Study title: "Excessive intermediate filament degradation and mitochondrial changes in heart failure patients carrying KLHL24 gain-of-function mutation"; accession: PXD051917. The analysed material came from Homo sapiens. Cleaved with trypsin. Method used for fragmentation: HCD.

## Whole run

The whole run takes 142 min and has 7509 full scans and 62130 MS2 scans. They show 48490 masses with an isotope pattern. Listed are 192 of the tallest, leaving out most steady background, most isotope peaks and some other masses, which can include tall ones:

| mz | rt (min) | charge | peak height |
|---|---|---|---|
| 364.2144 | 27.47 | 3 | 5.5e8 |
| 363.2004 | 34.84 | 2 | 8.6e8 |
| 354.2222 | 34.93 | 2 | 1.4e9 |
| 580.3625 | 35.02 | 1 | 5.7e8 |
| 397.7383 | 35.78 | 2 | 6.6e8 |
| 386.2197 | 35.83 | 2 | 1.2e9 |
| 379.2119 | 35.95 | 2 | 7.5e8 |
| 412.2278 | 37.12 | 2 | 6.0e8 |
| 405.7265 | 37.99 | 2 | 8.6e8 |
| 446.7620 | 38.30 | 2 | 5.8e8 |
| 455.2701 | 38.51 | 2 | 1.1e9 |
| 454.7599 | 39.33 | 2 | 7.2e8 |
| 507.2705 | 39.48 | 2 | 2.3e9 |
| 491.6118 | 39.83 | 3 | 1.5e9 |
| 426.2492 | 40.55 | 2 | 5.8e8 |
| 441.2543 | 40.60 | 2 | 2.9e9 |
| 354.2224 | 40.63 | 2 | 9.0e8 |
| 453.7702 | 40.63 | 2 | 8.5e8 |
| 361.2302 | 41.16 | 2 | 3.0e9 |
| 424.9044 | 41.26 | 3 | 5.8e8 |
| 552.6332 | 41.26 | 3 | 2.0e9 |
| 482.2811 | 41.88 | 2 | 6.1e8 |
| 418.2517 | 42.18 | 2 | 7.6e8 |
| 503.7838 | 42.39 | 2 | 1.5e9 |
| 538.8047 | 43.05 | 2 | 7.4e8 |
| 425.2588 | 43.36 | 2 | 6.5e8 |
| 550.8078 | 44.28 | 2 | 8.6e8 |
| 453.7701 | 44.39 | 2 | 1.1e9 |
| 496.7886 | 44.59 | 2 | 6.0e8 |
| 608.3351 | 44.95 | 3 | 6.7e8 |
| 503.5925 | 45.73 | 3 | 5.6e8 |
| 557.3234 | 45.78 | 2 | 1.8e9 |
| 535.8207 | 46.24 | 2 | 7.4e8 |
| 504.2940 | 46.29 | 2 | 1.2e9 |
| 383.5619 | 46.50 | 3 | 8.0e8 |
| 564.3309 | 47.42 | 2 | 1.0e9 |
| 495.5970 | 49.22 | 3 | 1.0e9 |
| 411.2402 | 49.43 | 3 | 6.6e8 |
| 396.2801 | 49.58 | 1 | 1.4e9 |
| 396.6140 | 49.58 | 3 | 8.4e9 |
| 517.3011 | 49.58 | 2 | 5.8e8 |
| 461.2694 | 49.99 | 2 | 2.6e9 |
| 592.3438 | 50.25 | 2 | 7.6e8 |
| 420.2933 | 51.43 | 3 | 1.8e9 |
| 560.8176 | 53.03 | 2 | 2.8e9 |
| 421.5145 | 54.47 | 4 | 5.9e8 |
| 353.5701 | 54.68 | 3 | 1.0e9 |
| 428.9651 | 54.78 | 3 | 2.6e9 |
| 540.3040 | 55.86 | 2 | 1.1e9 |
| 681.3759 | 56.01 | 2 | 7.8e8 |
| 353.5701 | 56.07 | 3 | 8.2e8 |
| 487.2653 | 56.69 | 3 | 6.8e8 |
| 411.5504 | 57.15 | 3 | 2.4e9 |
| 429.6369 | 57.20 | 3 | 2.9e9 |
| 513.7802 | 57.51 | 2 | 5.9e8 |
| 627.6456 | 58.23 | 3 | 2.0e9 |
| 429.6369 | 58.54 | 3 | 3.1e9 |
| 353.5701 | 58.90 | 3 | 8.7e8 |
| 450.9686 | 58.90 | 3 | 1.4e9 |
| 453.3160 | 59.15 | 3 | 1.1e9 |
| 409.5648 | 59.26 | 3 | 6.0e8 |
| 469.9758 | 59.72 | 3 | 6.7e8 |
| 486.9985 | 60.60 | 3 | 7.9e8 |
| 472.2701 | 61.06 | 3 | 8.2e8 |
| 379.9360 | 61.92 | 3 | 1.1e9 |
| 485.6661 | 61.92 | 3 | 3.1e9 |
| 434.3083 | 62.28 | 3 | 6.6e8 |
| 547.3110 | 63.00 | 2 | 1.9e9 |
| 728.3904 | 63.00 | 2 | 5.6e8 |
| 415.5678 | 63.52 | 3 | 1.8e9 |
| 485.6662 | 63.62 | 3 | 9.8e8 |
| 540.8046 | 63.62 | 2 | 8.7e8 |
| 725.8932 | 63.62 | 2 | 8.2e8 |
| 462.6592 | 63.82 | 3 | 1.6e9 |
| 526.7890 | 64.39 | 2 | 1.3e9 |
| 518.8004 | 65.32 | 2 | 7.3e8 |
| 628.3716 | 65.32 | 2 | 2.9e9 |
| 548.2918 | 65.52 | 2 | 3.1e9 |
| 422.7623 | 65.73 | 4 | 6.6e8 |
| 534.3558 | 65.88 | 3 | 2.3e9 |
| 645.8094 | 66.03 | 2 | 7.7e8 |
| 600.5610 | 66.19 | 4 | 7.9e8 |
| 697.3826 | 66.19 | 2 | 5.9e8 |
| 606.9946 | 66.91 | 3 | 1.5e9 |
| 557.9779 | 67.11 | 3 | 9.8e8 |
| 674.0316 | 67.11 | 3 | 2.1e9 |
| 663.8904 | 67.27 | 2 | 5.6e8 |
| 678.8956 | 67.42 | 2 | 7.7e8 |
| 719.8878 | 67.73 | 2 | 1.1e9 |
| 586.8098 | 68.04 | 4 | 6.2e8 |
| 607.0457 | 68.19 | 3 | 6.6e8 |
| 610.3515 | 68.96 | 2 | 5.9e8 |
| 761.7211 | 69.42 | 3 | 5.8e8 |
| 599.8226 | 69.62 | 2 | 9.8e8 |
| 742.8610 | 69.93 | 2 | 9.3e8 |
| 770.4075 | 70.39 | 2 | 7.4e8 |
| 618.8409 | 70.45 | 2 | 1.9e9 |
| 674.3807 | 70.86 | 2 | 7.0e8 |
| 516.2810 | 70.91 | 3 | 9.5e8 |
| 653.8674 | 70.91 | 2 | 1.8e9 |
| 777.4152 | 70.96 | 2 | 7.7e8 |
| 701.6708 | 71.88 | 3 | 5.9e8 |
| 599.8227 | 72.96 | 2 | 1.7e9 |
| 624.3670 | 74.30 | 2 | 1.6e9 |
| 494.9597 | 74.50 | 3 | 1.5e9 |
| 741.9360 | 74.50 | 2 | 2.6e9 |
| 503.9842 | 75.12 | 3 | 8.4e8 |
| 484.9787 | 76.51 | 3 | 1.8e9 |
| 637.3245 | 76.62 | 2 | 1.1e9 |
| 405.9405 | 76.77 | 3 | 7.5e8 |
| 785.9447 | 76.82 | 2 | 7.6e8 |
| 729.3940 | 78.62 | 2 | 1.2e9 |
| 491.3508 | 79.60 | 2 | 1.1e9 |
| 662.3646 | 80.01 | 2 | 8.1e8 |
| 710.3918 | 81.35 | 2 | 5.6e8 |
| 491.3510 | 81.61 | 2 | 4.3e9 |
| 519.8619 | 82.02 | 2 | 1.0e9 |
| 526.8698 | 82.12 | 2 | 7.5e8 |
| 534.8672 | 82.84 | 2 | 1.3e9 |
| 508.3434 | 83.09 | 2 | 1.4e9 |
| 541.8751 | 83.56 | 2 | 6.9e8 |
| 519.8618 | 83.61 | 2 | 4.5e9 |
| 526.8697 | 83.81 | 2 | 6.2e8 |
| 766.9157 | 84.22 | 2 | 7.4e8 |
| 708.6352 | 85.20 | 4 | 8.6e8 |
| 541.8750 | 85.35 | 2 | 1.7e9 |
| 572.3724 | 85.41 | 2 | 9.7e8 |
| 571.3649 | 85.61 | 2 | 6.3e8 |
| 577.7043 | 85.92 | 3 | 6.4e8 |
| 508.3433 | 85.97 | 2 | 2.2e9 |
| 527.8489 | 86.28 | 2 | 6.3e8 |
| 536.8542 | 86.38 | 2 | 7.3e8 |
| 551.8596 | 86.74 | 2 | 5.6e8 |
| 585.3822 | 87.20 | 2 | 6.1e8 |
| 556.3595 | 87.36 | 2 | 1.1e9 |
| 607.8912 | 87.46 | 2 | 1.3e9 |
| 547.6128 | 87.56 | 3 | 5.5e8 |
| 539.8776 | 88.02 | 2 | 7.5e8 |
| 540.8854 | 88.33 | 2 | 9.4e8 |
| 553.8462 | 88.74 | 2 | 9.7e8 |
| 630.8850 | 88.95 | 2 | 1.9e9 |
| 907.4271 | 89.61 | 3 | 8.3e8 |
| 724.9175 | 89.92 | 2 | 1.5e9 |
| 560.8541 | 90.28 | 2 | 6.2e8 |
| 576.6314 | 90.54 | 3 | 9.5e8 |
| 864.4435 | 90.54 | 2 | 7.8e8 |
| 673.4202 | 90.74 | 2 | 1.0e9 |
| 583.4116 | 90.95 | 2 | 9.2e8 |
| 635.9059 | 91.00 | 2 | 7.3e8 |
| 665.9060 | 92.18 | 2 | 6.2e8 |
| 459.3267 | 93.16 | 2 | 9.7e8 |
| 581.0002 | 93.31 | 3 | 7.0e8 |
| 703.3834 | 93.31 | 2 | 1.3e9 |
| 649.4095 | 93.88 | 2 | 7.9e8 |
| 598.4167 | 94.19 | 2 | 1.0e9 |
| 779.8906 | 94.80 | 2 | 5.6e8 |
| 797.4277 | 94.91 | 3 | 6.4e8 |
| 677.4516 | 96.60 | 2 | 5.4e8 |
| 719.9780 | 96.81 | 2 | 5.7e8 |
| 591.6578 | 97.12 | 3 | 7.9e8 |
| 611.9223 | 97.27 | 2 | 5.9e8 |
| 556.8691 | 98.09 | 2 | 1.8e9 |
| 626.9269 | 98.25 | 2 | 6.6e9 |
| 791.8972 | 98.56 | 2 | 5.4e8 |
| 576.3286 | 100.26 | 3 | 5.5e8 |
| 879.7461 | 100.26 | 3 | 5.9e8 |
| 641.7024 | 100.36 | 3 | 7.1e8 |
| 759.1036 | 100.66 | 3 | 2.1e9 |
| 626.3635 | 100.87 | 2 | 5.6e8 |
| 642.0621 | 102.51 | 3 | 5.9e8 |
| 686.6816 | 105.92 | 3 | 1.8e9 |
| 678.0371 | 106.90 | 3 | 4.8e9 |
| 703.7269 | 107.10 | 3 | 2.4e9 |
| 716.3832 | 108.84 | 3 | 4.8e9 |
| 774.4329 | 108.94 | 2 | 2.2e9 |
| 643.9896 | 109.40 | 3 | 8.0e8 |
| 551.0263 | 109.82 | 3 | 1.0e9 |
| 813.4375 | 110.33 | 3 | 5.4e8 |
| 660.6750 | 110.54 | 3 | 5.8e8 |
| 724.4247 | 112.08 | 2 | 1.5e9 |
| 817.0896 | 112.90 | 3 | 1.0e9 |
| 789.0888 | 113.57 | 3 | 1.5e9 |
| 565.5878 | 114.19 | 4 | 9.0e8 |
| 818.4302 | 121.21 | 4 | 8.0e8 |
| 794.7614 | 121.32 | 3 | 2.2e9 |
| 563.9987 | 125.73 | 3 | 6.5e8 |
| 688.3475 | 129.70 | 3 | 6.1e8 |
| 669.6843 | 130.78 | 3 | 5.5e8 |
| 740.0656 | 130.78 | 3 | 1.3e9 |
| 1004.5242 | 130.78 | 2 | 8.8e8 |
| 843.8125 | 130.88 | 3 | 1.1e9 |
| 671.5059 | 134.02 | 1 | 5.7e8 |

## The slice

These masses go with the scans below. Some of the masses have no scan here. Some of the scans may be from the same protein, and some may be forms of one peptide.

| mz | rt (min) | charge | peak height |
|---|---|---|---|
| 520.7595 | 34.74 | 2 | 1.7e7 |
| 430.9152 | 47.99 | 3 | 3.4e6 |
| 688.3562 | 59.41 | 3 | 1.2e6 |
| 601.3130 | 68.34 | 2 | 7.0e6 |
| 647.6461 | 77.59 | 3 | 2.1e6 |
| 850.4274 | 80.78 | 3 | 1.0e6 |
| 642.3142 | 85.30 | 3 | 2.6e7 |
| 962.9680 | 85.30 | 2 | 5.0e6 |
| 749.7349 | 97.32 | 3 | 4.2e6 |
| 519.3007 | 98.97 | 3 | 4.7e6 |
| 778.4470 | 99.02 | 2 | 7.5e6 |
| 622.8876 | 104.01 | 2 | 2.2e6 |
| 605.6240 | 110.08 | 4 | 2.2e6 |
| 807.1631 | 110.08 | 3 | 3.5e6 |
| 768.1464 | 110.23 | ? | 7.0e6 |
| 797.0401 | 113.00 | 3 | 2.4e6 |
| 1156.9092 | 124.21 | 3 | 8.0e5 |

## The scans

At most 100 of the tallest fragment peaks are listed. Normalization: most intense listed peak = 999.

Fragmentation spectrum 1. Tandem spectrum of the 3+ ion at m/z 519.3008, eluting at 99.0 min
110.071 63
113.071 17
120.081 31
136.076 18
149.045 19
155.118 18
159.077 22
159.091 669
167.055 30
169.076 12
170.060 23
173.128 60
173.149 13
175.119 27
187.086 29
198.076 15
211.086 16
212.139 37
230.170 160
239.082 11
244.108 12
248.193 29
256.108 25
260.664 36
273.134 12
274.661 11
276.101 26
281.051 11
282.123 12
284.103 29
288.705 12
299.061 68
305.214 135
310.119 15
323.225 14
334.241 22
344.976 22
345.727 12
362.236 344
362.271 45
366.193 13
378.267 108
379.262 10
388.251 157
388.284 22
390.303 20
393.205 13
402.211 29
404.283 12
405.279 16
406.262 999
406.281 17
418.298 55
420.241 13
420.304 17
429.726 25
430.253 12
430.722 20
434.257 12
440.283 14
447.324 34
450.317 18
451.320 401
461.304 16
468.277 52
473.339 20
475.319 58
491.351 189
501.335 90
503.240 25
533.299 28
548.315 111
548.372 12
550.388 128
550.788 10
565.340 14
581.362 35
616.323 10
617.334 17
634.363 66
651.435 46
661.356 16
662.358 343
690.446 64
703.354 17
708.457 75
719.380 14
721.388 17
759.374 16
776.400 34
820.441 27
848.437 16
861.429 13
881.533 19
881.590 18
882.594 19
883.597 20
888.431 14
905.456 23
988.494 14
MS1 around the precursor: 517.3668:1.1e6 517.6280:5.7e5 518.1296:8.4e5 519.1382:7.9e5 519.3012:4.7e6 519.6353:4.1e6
Best match: (+304.21)-GWNWGTVK(+304.21)
Conf.: firm
Annotation: 159.091 = immonium W, 305.214 = intact tag, 334.241 = a1, 345.727 = y4-H2O 2+, 362.236 = b1, 451.320 = y1, 548.315 = b2, 550.388 = y2, 634.363 = a3, 651.435 = y3, 662.358 = b3, 690.446 = y4-H2O, 708.457 = y4, 820.441 = a4, 848.437 = b4, 888.431 = b5-NH3, 905.456 = b5, 988.494 = b6-H2O

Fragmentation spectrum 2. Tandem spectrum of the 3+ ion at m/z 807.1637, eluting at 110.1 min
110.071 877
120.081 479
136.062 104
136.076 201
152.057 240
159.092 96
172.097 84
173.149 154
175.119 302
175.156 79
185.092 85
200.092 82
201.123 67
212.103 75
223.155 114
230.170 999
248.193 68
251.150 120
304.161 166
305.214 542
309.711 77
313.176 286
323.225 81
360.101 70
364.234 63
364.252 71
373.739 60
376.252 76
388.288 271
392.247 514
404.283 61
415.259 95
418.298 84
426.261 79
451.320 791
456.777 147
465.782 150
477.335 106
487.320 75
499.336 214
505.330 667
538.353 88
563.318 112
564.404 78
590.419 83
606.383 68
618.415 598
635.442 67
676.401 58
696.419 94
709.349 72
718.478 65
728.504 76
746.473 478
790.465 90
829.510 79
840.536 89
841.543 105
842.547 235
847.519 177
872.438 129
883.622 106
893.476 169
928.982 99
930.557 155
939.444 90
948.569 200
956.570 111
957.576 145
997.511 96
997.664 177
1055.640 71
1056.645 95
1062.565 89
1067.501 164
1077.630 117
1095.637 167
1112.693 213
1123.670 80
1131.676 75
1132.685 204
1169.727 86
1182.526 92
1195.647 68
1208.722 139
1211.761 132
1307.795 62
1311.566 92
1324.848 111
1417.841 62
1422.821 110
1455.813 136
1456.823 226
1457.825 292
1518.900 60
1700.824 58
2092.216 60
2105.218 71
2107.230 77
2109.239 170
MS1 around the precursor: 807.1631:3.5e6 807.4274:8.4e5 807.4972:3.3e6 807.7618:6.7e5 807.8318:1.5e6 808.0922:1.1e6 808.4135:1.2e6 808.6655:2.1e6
Best match: (+304.21)-SLLQTTFLVDNK(+304.21)K(+304.21)
Conf.: firm
Annotation: 120.081 = immonium F, 305.214 = intact tag, 364.252 = a1, 392.247 = b1, 451.320 = y1, 477.335 = a2, 487.320 = b2-H2O, 499.336 = y3 2+, 505.330 = b2, 590.419 = a3, 606.383 = y5 2+, 618.415 = b3, 718.478 = a4, 746.473 = b4, 829.510 = b5-H2O, 847.519 = b5, 883.622 = y2, 930.557 = b6-H2O, 948.569 = b6, 997.664 = y3, 1077.630 = b7-H2O, 1095.637 = b7, 1112.693 = y4, 1208.722 = b8, 1211.761 = y5, 1307.795 = b9, 1324.848 = y6, 1422.821 = b10

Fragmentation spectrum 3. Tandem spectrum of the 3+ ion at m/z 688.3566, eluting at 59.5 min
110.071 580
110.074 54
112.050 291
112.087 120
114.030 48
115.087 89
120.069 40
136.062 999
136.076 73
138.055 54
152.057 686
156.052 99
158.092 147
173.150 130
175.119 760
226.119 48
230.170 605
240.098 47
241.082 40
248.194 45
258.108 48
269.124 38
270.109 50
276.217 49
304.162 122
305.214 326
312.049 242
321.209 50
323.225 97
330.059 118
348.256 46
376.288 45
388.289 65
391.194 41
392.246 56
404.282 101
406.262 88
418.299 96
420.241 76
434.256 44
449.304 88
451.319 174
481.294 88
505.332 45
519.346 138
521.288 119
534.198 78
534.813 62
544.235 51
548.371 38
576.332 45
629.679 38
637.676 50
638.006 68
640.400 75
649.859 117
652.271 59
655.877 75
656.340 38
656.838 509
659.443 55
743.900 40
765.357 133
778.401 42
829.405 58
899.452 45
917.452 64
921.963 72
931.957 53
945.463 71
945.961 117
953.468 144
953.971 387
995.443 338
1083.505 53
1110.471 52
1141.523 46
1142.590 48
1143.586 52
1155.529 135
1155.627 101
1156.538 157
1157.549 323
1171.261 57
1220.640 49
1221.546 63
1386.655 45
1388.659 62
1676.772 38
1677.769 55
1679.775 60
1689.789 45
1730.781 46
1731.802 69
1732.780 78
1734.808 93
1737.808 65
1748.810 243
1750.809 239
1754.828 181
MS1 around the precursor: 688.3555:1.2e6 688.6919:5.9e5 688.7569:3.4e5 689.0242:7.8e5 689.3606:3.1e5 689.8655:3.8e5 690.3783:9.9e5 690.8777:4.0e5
Best match: (+304.21)-TDK(+304.21)DTEITC(+57.02)SER
Conf.: firm
Annotation: 112.087 = immonium R-NH3, 158.092 = y1-NH3, 175.119 = y1, 304.162 = y2, 305.214 = intact tag, 391.194 = y3, 406.262 = b1, 521.288 = b2, 534.198 = y4-NH3, 534.813 = b4 2+, 576.332 = b5-H2O 2+, 649.859 = b6 2+, 652.271 = y5, 765.357 = y6, 829.405 = y11 2+, 995.443 = y8, 1110.471 = y9

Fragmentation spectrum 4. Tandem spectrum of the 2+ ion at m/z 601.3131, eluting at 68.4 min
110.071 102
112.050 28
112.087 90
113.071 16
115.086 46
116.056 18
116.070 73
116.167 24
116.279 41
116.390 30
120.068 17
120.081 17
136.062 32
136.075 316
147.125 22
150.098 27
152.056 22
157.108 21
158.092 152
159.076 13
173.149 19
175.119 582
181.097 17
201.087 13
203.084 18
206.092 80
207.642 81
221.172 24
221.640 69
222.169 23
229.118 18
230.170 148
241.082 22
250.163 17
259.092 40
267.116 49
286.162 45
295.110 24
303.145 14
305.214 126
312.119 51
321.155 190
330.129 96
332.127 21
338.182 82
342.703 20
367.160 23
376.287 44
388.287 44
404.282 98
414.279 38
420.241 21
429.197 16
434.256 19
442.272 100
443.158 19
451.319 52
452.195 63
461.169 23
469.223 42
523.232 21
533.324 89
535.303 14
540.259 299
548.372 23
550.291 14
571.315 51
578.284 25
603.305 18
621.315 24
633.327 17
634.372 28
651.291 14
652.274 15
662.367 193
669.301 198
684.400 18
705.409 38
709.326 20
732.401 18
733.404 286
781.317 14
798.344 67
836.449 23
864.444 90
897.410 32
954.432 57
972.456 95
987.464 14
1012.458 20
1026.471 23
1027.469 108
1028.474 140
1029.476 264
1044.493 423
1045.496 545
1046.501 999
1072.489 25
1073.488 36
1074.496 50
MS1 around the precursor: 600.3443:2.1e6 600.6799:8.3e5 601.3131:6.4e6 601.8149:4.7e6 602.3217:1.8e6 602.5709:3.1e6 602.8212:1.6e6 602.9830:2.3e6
Best match: (+304.21)-VEEAMYR
Conf.: firm
Annotation: 112.087 = immonium R-NH3, 136.075 = immonium Y, 157.108 = y1-H2O, 158.092 = y1-NH3, 175.119 = y1, 305.214 = intact tag, 312.119 = int(EEA-H2O), 321.155 = y2-NH3, 330.129 = int(EEA), 332.127 = int(EAM), 338.182 = y2, 376.287 = a1, 404.282 = b1, 452.195 = y3-NH3, 461.169 = int(EEAM), 469.223 = y3, 523.232 = y4-NH3, 533.324 = b2, 540.259 = y4, 634.372 = a3, 651.291 = y5-H2O, 652.274 = y5-NH3, 662.367 = b3, 669.301 = y5, 705.409 = a4, 733.404 = b4, 781.317 = y6-NH3, 798.344 = y6, 836.449 = a5, 864.444 = b5

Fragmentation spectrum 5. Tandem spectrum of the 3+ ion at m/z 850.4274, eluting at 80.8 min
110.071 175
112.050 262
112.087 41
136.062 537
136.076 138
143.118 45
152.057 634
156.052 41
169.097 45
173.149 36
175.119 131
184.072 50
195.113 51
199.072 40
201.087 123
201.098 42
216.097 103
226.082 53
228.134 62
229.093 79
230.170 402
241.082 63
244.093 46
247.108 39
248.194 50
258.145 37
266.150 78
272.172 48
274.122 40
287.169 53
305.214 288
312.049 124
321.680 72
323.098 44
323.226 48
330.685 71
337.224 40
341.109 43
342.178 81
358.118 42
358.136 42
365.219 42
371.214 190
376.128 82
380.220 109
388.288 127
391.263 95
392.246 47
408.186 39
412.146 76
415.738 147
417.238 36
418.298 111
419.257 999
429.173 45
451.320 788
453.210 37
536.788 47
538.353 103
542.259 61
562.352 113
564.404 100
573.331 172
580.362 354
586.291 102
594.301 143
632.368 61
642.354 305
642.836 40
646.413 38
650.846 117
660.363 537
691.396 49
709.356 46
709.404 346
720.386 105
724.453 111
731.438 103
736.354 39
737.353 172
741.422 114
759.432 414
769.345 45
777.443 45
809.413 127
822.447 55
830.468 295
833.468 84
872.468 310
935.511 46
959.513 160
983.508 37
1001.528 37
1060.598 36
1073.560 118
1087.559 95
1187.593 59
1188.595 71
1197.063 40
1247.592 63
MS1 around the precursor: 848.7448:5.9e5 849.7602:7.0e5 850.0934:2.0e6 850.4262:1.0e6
Best match: (+304.21)-NPGSVAENNLC(+57.02)SQYEEK(+304.21) picked at isotope +2
Conf.: firm
Annotation: 136.076 = immonium Y, 201.087 = int(AE), 201.098 = int(NN-CO), 216.097 = int(SQ), 226.082 = int(EN-H2O), 228.134 = int(NL), 229.093 = int(NN), 244.093 = int(EN), 258.145 = int(SVA), 274.122 = int(LC(+57.02)), 305.214 = intact tag, 342.178 = int(NNL), 358.118 = int(C(+57.02)SQ-H2O), 358.136 = int(ENN), 376.128 = int(C(+57.02)SQ), 391.263 = a1, 419.257 = b1, 429.173 = int(AENN), 451.320 = y1, 562.352 = y2-H2O, 573.331 = b3, 580.362 = y2, 632.368 = a4, 642.354 = b4-H2O, 660.363 = b4, 691.396 = y3-H2O, 709.404 = y3, 731.438 = a5, 741.422 = b5-H2O, 759.432 = b5, 830.468 = b6, 872.468 = y4, 959.513 = b7, 983.508 = y5-NH3, 1073.560 = b8, 1087.559 = y6, 1187.593 = b9, 1188.595 = b9 13C, 1247.592 = y7

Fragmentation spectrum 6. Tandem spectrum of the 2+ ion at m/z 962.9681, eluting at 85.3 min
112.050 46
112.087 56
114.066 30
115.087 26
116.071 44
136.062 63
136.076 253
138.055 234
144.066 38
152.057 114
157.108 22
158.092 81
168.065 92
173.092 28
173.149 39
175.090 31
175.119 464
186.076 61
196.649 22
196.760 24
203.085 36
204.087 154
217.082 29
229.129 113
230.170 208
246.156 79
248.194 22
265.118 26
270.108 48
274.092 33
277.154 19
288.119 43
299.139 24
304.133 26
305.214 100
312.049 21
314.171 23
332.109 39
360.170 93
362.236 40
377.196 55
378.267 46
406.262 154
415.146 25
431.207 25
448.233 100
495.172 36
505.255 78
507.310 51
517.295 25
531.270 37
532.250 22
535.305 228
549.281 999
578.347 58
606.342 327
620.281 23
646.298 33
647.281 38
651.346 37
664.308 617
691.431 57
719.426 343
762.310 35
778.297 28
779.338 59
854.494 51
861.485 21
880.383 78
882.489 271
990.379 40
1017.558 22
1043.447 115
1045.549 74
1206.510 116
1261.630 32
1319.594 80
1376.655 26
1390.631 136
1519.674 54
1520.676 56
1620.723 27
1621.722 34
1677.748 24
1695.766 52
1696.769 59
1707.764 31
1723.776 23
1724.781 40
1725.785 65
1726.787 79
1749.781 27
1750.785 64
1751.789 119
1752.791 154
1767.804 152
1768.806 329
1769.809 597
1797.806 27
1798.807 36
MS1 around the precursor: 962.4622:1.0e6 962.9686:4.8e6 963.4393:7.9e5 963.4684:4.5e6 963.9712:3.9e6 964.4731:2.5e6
Best match: (+304.21)-TEALYYTDDTAMAR
Conf.: firm
Annotation: 112.087 = immonium R-NH3, 136.076 = immonium Y, 157.108 = y1-H2O, 158.092 = y1-NH3, 173.092 = int(TA), 175.090 = int(AM-CO), 175.119 = y1, 203.085 = int(AM), 217.082 = int(TD), 229.129 = y2-NH3, 246.156 = y2, 265.118 = int(YT), 270.108 = int(DTA-H2O), 277.154 = int(LY), 288.119 = int(DTA), 304.133 = int(TAM), 305.214 = intact tag, 314.171 = int(EAL), 332.109 = int(TDD), 360.170 = y3-NH3, 377.196 = y3, 378.267 = a1, 406.262 = b1, 431.207 = y4-NH3, 448.233 = y4, 495.172 = int(YTDD), 507.310 = a2, 517.295 = b2-H2O, 531.270 = y5-H2O, 532.250 = y5-NH3, 535.305 = b2, 549.281 = y5, 578.347 = a3, 606.342 = b3, 646.298 = y6-H2O, 647.281 = y6-NH3, 664.308 = y6, 691.431 = a4, 719.426 = b4, 762.310 = y7-NH3, 779.338 = y7, 854.494 = a5, 880.383 = y8, 882.489 = b5, 1017.558 = a6, 1043.447 = y9, 1045.549 = b6, 1206.510 = y10, 1261.630 = b8, 1319.594 = y11, 1376.655 = b9, 1390.631 = y12, 1519.674 = y13, 1520.676 = y13 13C

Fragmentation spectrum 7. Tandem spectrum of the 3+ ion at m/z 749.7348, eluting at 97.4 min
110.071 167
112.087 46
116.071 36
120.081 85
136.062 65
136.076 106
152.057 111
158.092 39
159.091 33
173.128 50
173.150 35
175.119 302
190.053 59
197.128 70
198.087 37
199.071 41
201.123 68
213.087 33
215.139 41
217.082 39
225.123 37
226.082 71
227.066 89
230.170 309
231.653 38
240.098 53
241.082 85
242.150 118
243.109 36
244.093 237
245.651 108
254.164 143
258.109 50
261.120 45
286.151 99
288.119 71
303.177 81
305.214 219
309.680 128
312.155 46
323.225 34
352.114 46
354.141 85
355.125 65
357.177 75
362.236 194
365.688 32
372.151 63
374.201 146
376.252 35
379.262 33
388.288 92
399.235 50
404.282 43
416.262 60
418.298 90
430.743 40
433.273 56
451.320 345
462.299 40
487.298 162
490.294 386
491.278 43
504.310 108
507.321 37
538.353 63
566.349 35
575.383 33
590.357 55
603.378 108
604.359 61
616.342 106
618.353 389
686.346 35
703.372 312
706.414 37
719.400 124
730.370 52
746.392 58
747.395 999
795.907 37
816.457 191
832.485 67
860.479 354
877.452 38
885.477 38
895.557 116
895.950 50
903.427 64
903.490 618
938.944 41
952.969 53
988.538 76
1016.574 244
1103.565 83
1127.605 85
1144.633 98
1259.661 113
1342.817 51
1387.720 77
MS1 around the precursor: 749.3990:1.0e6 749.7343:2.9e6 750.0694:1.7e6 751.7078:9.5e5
Best match: (+304.21)-GQQEIQDQLSLSEALQR
Conf.: firm
Annotation: 112.087 = immonium R-NH3, 158.092 = y1-NH3, 173.128 = int(LS-CO), 175.119 = y1, 199.071 = int(SE-H2O), 201.123 = int(LS), 217.082 = int(SE), 240.098 = int(QE-H2O), 242.150 = int(IQ), 244.093 = int(QD), 258.109 = int(QE), 286.151 = y2-NH3, 288.119 = int(SEA), 303.177 = y2, 305.214 = intact tag, 357.177 = int(IQD), 362.236 = b1, 372.151 = int(QDQ), 399.235 = y3-NH3, 416.262 = y3, 462.299 = a2, 487.298 = y4, 490.294 = b2, 590.357 = a3, 616.342 = y5, 618.353 = b3, 686.346 = y6-NH3, 703.372 = y6, 719.400 = a4, 730.370 = b4-NH3, 747.395 = b4, 816.457 = y7, 832.485 = a5, 860.479 = b5, 885.477 = y8-H2O, 903.490 = y8, 988.538 = b6, 1016.574 = y9, 1103.565 = b7, 1127.605 = y10-NH3, 1144.633 = y10, 1259.661 = y11, 1387.720 = y12

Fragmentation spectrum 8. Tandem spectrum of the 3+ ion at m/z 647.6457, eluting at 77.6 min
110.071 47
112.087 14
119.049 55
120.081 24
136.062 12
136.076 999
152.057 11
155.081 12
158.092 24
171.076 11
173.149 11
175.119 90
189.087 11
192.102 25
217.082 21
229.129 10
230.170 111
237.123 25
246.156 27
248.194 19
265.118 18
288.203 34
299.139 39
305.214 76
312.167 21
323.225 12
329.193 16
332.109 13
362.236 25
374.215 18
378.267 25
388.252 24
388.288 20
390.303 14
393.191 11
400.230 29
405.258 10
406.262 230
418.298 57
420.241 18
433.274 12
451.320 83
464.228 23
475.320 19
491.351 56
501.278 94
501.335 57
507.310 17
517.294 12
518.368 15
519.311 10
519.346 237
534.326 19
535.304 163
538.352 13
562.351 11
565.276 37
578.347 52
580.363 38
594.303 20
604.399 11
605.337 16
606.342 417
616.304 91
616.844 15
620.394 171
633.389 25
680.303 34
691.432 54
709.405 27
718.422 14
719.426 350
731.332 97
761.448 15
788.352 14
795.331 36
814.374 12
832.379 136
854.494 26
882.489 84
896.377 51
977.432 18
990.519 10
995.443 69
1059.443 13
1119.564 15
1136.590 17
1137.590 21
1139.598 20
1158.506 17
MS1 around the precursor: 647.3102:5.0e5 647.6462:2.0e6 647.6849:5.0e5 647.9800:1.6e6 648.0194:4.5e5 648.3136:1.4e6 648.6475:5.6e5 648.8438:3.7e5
Relative to scan 6, this peptide measures about 15.99 Da heavier. The peaks in common include that scan's b1, b2, b3, b4, b5, y1 and y2. Shifted by that mass: that scan's y3 to 393.191, y4 to 464.228, y5 to 565.276, y6 to 680.303, y7 to 795.331.
Best match: (+304.21)-TEALYYTDDTAM(+15.99)AR
Conf.: firm
Annotation: 112.087 = immonium R-NH3, 136.076 = immonium Y, 158.092 = y1-NH3, 175.119 = y1, 189.087 = int(TD-CO), 217.082 = int(TD), 229.129 = y2-NH3, 237.123 = int(YT-CO), 246.156 = y2, 265.118 = int(YT), 305.214 = intact tag, 329.193 = y3-CH4SO, 332.109 = int(TDD), 378.267 = a1, 393.191 = y3, 400.230 = y4-CH4SO, 406.262 = b1, 464.228 = y4, 501.278 = y5-CH4SO, 507.310 = a2, 517.294 = b2-H2O, 535.304 = b2, 565.276 = y5, 578.347 = a3, 606.342 = b3, 616.304 = y6-CH4SO, 680.303 = y6, 691.432 = a4, 719.426 = b4, 731.332 = y7-CH4SO, 795.331 = y7, 832.379 = y8-CH4SO, 854.494 = a5, 882.489 = b5, 896.377 = y8, 995.443 = y9-CH4SO, 1059.443 = y9, 1158.506 = y10-CH4SO
Probably co-isolated: (+304.21)-LTNQNDELEEK(+304.21)/3 at m/z 647.69, with 451.320 = y1, 519.346 = b2, 580.363 = y2, 633.389 = b3, 709.405 = y3, 761.448 = b4, 990.519 = b6, 1119.564 = b7

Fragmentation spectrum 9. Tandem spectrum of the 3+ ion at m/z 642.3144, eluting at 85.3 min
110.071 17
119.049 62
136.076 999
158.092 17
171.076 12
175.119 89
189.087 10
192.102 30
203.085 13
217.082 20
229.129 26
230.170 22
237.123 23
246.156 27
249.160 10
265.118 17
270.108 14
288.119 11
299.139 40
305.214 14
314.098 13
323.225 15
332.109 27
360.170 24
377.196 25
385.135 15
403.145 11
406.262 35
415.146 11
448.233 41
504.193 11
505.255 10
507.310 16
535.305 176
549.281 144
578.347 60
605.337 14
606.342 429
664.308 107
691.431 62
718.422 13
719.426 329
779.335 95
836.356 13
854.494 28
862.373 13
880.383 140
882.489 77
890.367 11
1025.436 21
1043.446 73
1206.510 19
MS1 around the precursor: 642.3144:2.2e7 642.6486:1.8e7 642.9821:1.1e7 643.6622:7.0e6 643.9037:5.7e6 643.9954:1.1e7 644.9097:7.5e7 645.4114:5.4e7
The same neutral mass as scan 6, at another charge and at about the same time. Recurring here: scan 6's y3, y4, y5, y6, y7, y8, y9 and y10.
Best match: (+304.21)-TEALYYTDDTAMAR
Conf.: firm
Annotation: 136.076 = immonium Y, 158.092 = y1-NH3, 175.119 = y1, 189.087 = int(TD-CO), 203.085 = int(AM), 217.082 = int(TD), 229.129 = y2-NH3, 237.123 = int(YT-CO), 246.156 = y2, 265.118 = int(YT), 270.108 = int(DTA-H2O), 288.119 = int(DTA), 305.214 = intact tag, 314.098 = int(TDD-H2O), 332.109 = int(TDD), 360.170 = y3-NH3, 377.196 = y3, 403.145 = int(DDTA), 406.262 = b1, 448.233 = y4, 507.310 = a2, 535.305 = b2, 549.281 = y5, 578.347 = a3, 606.342 = b3, 664.308 = y6, 691.431 = a4, 719.426 = b4, 779.335 = y7, 854.494 = a5, 862.373 = y8-H2O, 880.383 = y8, 882.489 = b5, 1025.436 = y9-H2O, 1043.446 = y9, 1206.510 = y10

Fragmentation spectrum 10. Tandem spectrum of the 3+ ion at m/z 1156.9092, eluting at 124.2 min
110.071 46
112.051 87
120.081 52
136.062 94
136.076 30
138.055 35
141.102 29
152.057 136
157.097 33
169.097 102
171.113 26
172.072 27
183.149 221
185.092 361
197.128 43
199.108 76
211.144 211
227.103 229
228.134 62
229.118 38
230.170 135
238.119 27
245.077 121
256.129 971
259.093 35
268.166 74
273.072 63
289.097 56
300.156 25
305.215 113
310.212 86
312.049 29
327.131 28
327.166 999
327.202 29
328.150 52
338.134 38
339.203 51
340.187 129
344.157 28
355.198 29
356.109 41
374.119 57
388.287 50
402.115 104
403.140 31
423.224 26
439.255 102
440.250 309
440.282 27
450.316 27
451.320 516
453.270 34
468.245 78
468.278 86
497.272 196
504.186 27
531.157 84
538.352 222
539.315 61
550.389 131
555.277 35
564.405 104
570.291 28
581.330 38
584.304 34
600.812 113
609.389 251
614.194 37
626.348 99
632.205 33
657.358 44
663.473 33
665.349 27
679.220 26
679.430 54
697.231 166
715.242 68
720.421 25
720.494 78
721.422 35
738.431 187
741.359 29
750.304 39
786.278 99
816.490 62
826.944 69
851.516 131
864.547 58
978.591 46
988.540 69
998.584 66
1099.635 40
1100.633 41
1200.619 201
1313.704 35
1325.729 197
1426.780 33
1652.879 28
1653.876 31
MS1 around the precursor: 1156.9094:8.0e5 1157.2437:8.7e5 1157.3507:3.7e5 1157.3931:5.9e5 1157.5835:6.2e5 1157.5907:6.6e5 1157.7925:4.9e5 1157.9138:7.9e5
Best match: (+42.01)-AAAALGSSSGSASPAVAELC(+57.02)QNTPETFLEASK(+304.21)
Conf.: good
Annotation: 120.081 = immonium F, 141.102 = int(PA-CO), 157.097 = a2, 169.097 = int(PA), 171.113 = int(LG), 185.092 = b2, 199.108 = int(TP), 227.103 = int(PE), 228.134 = a3, 238.119 = b3-H2O, 256.129 = b3, 268.166 = int(PAV), 289.097 = int(C(+57.02)Q), 300.156 = int(VAE), 305.215 = intact tag, 327.166 = b4, 327.202 = int(AAAL), 328.150 = int(TPE), 339.203 = int(PAVA), 344.157 = int(QNT), 355.198 = int(SPAV), 403.140 = int(C(+57.02)QN), 440.250 = b5, 451.320 = y1, 468.245 = int(PAVAE), 497.272 = b6, 504.186 = int(C(+57.02)QNT), 538.352 = y2, 581.330 = int(PAVAEL), 584.304 = b7, 609.389 = y3, 720.421 = y4-H2O, 738.431 = y4, 851.516 = y5, 998.584 = y6, 1099.635 = y7, 1100.633 = y7 13C, 1325.729 = y9, 1426.780 = y10

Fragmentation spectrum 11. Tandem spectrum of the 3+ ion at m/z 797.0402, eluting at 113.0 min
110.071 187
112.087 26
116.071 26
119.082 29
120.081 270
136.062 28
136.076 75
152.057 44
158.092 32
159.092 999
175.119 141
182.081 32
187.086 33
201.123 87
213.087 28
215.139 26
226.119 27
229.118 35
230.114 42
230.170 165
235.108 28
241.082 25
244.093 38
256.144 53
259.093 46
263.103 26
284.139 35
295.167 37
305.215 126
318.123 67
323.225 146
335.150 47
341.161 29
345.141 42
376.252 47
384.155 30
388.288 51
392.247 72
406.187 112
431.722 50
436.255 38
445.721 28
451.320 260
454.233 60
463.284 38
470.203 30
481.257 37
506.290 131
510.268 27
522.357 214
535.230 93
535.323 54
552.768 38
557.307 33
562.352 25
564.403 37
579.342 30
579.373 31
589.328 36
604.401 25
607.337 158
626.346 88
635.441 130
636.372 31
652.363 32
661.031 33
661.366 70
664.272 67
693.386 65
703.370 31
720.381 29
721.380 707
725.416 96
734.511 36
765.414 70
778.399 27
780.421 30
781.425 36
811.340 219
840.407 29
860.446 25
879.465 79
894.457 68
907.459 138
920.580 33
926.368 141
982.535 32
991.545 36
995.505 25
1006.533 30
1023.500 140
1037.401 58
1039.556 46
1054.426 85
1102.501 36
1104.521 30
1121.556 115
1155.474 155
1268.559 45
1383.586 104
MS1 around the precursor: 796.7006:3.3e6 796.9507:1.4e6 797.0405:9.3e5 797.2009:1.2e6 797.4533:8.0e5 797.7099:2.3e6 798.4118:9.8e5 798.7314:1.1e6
Best match: (+304.21)-SNTNWVDITQDFEEAC(+57.02)R
Conf.: firm
Annotation: 112.087 = immonium R-NH3, 120.081 = immonium F, 158.092 = y1-NH3, 159.092 = immonium W, 175.119 = y1, 201.123 = int(DI-CO), 215.139 = int(IT), 229.118 = int(DI), 230.114 = int(TQ), 235.108 = int(DF-CO), 241.082 = int(EE-H2O), 244.093 = int(QD), 259.093 = int(EE), 263.103 = int(DF), 305.215 = intact tag, 318.123 = y2-NH3, 335.150 = y2, 345.141 = int(TQD), 392.247 = b1, 406.187 = y3, 506.290 = b2, 535.230 = y4, 579.342 = a3, 589.328 = b3-H2O, 607.337 = b3, 664.272 = y5, 693.386 = a4, 703.370 = b4-H2O, 721.380 = b4, 811.340 = y6, 879.465 = a5, 907.459 = b5, 926.368 = y7, 1006.533 = b6, 1037.401 = y8-NH3, 1054.426 = y8, 1104.521 = b7-NH3, 1121.556 = b7, 1155.474 = y9, 1268.559 = y10, 1383.586 = y11

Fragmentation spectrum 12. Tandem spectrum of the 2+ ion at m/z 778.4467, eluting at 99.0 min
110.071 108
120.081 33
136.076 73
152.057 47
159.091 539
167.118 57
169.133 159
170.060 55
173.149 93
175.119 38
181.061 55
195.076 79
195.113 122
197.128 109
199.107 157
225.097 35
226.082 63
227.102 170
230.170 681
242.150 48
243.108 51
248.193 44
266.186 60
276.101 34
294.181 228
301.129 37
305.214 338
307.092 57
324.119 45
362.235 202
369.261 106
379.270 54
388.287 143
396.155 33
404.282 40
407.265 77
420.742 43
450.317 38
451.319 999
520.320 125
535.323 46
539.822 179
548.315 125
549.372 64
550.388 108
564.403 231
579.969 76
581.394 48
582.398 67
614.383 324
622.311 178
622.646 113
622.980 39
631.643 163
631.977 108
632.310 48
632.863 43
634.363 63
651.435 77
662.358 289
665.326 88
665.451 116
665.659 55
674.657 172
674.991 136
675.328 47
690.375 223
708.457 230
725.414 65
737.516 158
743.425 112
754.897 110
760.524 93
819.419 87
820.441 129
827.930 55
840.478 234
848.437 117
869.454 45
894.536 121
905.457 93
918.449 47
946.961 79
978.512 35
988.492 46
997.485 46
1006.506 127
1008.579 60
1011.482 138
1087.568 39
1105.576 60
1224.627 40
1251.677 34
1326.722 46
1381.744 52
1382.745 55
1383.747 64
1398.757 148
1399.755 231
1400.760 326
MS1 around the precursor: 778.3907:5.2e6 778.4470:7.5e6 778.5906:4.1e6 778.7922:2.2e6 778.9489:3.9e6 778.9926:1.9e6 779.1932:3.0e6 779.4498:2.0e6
Same neutral mass as scan 1, in a different charge state and at about the same time. Recurring here: that scan's b2, b3, b4, b5, y1, y2, y3 and y4.
Best match: (+304.21)-GWNWGTVK(+304.21)
Conf.: firm
Annotation: 159.091 = immonium W, 305.214 = intact tag, 362.235 = b1, 451.319 = y1, 520.320 = a2, 548.315 = b2, 550.388 = y2, 634.363 = a3, 651.435 = y3, 662.358 = b3, 708.457 = y4, 820.441 = a4, 848.437 = b4, 894.536 = y5, 905.457 = b5, 978.512 = a6, 988.492 = b6-H2O, 1006.506 = b6, 1008.579 = y6, 1087.568 = b7-H2O, 1105.576 = b7

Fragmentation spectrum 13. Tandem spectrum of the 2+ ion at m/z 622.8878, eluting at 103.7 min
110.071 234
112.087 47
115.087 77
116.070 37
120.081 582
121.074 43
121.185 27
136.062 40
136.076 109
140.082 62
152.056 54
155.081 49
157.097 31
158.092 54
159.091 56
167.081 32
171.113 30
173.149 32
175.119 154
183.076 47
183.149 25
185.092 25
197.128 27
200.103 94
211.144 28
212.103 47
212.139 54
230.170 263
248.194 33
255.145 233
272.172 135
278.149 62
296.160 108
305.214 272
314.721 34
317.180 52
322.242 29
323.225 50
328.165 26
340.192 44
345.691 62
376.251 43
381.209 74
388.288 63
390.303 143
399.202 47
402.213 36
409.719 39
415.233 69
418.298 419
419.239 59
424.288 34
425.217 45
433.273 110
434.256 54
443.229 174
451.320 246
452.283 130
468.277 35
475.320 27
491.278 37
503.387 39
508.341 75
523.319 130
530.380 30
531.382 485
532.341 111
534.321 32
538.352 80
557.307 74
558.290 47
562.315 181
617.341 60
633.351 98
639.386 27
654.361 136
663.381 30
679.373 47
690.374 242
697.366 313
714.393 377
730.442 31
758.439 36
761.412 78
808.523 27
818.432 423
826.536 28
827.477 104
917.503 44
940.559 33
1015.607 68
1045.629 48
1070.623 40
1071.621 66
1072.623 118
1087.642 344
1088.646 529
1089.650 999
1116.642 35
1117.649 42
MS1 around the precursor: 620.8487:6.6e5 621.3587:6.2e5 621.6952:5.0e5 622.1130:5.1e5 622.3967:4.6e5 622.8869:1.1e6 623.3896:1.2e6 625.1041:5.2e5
Best match: (+304.21)-LLPPTFPR
Conf.: firm
Annotation: 112.087 = immonium R-NH3, 120.081 = immonium F, 158.092 = y1-NH3, 175.119 = y1, 255.145 = y2-NH3, 272.172 = y2, 278.149 = int(PPT-H2O), 296.160 = int(PPT), 305.214 = intact tag, 390.303 = a1, 402.213 = y3-NH3, 418.298 = b1, 419.239 = y3, 443.229 = int(PPTF), 503.387 = a2, 531.382 = b2, 617.341 = y5, 697.366 = y6-NH3, 714.393 = y6, 808.523 = b5-H2O, 826.536 = b5, 827.477 = y7

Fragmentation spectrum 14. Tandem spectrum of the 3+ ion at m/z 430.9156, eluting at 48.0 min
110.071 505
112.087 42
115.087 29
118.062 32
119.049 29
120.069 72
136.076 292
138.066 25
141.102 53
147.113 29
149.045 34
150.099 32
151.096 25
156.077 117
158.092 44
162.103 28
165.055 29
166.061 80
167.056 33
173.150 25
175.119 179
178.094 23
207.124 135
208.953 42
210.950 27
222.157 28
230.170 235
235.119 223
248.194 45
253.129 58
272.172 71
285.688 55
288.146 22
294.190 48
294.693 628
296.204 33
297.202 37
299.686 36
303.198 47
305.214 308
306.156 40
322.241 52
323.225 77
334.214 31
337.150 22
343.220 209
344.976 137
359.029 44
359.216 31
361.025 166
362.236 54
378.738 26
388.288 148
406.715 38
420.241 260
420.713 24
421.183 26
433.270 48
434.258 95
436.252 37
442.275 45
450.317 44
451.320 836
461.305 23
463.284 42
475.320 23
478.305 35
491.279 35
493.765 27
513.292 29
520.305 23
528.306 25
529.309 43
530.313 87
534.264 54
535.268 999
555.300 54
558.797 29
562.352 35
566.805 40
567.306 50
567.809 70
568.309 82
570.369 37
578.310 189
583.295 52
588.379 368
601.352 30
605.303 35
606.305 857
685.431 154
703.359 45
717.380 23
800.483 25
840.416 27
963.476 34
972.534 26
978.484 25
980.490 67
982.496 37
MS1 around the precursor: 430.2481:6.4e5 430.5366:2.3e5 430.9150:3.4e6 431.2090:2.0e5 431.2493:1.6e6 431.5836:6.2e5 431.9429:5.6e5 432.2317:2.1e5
Best match: no confident match

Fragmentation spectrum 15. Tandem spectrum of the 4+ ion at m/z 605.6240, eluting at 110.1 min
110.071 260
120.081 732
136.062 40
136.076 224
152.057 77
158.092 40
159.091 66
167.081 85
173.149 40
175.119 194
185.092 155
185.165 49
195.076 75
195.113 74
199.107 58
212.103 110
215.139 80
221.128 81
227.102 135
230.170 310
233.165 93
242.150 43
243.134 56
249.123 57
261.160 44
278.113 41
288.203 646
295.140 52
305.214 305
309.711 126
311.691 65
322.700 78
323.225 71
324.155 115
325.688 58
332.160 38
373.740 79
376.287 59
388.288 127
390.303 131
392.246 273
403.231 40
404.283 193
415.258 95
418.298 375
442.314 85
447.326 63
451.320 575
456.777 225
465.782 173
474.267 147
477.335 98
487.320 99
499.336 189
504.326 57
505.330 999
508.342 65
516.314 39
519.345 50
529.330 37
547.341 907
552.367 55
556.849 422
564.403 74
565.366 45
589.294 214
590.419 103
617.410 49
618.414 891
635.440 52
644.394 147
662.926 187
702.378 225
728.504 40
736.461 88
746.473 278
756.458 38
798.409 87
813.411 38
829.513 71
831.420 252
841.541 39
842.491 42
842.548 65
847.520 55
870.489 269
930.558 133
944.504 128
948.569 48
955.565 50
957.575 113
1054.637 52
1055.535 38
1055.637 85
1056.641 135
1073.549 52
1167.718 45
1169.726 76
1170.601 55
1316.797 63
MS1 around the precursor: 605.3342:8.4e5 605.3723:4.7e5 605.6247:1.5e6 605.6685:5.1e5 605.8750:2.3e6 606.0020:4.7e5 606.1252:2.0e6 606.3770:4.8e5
Same neutral mass as scan 2, at another charge and at about the same time. Shared peaks include that scan's b1, b2, b3, b4, b5, b6, y1 and y3 2+.
Best match: (+304.21)-SLLQTTFLVDNK(+304.21)K(+304.21)
Conf.: firm
Annotation: 120.081 = immonium F, 305.214 = intact tag, 392.246 = b1, 442.314 = y2 2+, 451.320 = y1, 477.335 = a2, 487.320 = b2-H2O, 499.336 = y3 2+, 505.330 = b2, 556.849 = y4 2+, 590.419 = a3, 618.414 = b3, 662.926 = y6 2+, 736.461 = y7 2+, 746.473 = b4, 829.513 = b5-H2O, 847.520 = b5, 930.558 = b6-H2O, 948.569 = b6
Probably co-isolated: (+304.21)-IEPPEIELDADLR/3 at m/z 605.33, with 175.119 = y1, 288.203 = y2, 403.231 = y3, 474.267 = y4, 547.341 = b2, 589.294 = y5, 644.394 = b3, 702.378 = y6, 831.420 = y7, 870.489 = b5, 944.504 = y8, 1073.549 = y9, 1170.601 = y10

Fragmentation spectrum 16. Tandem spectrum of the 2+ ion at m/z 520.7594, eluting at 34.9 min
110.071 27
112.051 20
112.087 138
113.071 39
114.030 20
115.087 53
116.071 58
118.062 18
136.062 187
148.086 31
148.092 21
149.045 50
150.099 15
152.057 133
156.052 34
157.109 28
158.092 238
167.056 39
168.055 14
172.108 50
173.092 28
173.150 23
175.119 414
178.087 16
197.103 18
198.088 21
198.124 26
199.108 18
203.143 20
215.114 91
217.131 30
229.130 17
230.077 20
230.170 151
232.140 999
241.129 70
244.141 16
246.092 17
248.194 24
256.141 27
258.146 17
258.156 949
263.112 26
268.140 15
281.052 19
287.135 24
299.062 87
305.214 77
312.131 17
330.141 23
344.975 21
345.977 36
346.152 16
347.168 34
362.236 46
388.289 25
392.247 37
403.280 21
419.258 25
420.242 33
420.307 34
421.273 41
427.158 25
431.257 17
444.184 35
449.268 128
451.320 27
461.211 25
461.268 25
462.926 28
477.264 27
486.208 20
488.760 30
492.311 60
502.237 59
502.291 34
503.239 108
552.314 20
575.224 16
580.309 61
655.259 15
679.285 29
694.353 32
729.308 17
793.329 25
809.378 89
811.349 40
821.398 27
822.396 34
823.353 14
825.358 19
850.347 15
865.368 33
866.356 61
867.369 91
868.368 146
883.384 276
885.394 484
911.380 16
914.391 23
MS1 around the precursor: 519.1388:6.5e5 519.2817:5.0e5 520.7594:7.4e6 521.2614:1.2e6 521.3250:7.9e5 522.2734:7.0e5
Best match: (+304.21)-GSMNDGR
Conf.: firm
Annotation: 112.087 = immonium R-NH3, 157.109 = y1-H2O, 158.092 = y1-NH3, 175.119 = y1, 215.114 = y2-NH3, 232.140 = y2, 305.214 = intact tag, 330.141 = y3-NH3, 347.168 = y3, 362.236 = b1, 421.273 = a2, 431.257 = b2-H2O, 444.184 = y4-NH3, 449.268 = b2, 461.211 = y4, 552.314 = a3, 575.224 = y5-NH3, 580.309 = b3, 679.285 = y6, 694.353 = b4, 809.378 = b5

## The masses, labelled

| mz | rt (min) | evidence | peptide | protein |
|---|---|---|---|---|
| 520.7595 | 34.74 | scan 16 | (+304.21)-GSMNDGR | SSRP1 |
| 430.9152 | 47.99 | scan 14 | unassigned | - |
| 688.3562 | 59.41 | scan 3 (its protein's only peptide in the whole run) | (+304.21)-TDK(+304.21)DTEITC(+57.02)SER | EPCAM (rests on one peptide) |
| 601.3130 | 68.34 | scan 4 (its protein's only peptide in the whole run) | (+304.21)-VEEAMYR | QTRT1 (rests on one peptide) |
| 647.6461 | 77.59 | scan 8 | (+304.21)-TEALYYTDDTAM(+15.99)AR | ADPRS |
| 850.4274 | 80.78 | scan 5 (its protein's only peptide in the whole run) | (+304.21)-NPGSVAENNLC(+57.02)SQYEEK(+304.21) picked at isotope +2 | MX1 (rests on one peptide) |
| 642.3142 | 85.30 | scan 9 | (+304.21)-TEALYYTDDTAMAR | ADPRS |
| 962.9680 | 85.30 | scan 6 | (+304.21)-TEALYYTDDTAMAR | ADPRS |
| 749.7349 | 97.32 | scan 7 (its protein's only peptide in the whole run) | (+304.21)-GQQEIQDQLSLSEALQR | MX1 (rests on one peptide) |
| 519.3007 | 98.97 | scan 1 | (+304.21)-GWNWGTVK(+304.21) | SSRP1 |
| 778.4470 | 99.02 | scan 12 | (+304.21)-GWNWGTVK(+304.21) | SSRP1 |
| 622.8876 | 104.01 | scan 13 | (+304.21)-LLPPTFPR | NAA35 |
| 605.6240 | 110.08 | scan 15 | (+304.21)-SLLQTTFLVDNK(+304.21)K(+304.21) | NAA35 |
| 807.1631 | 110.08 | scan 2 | (+304.21)-SLLQTTFLVDNK(+304.21)K(+304.21) | NAA35 |
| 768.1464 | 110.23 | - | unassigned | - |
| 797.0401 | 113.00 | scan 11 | (+304.21)-SNTNWVDITQDFEEAC(+57.02)R | NAA35 |
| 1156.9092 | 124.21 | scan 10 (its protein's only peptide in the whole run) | (+42.01)-AAAALGSSSGSASPAVAELC(+57.02)QNTPETFLEASK(+304.21) | NGLY1 (rests on one peptide) |

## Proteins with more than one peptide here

- Scans 1, 12 and 16: 2 peptides of FACT complex subunit SSRP1 (SSRP1, Q08945). These scans cover residues 16-22 and 106-113 of its 709 residues.
- Scans 2, 11, 13 and 15: 3 peptides of N-alpha-acetyltransferase 35, NatC auxiliary subunit (NAA35, Q5VZE5). These scans cover residues 25-41, 308-315 and 369-381 of its 725 residues.
- Scans 5 and 7: 2 peptides of Interferon-induced GTP-binding protein Mx1 (MX1, P20591). These scans cover residues 32-48 and 282-298 of its 662 residues.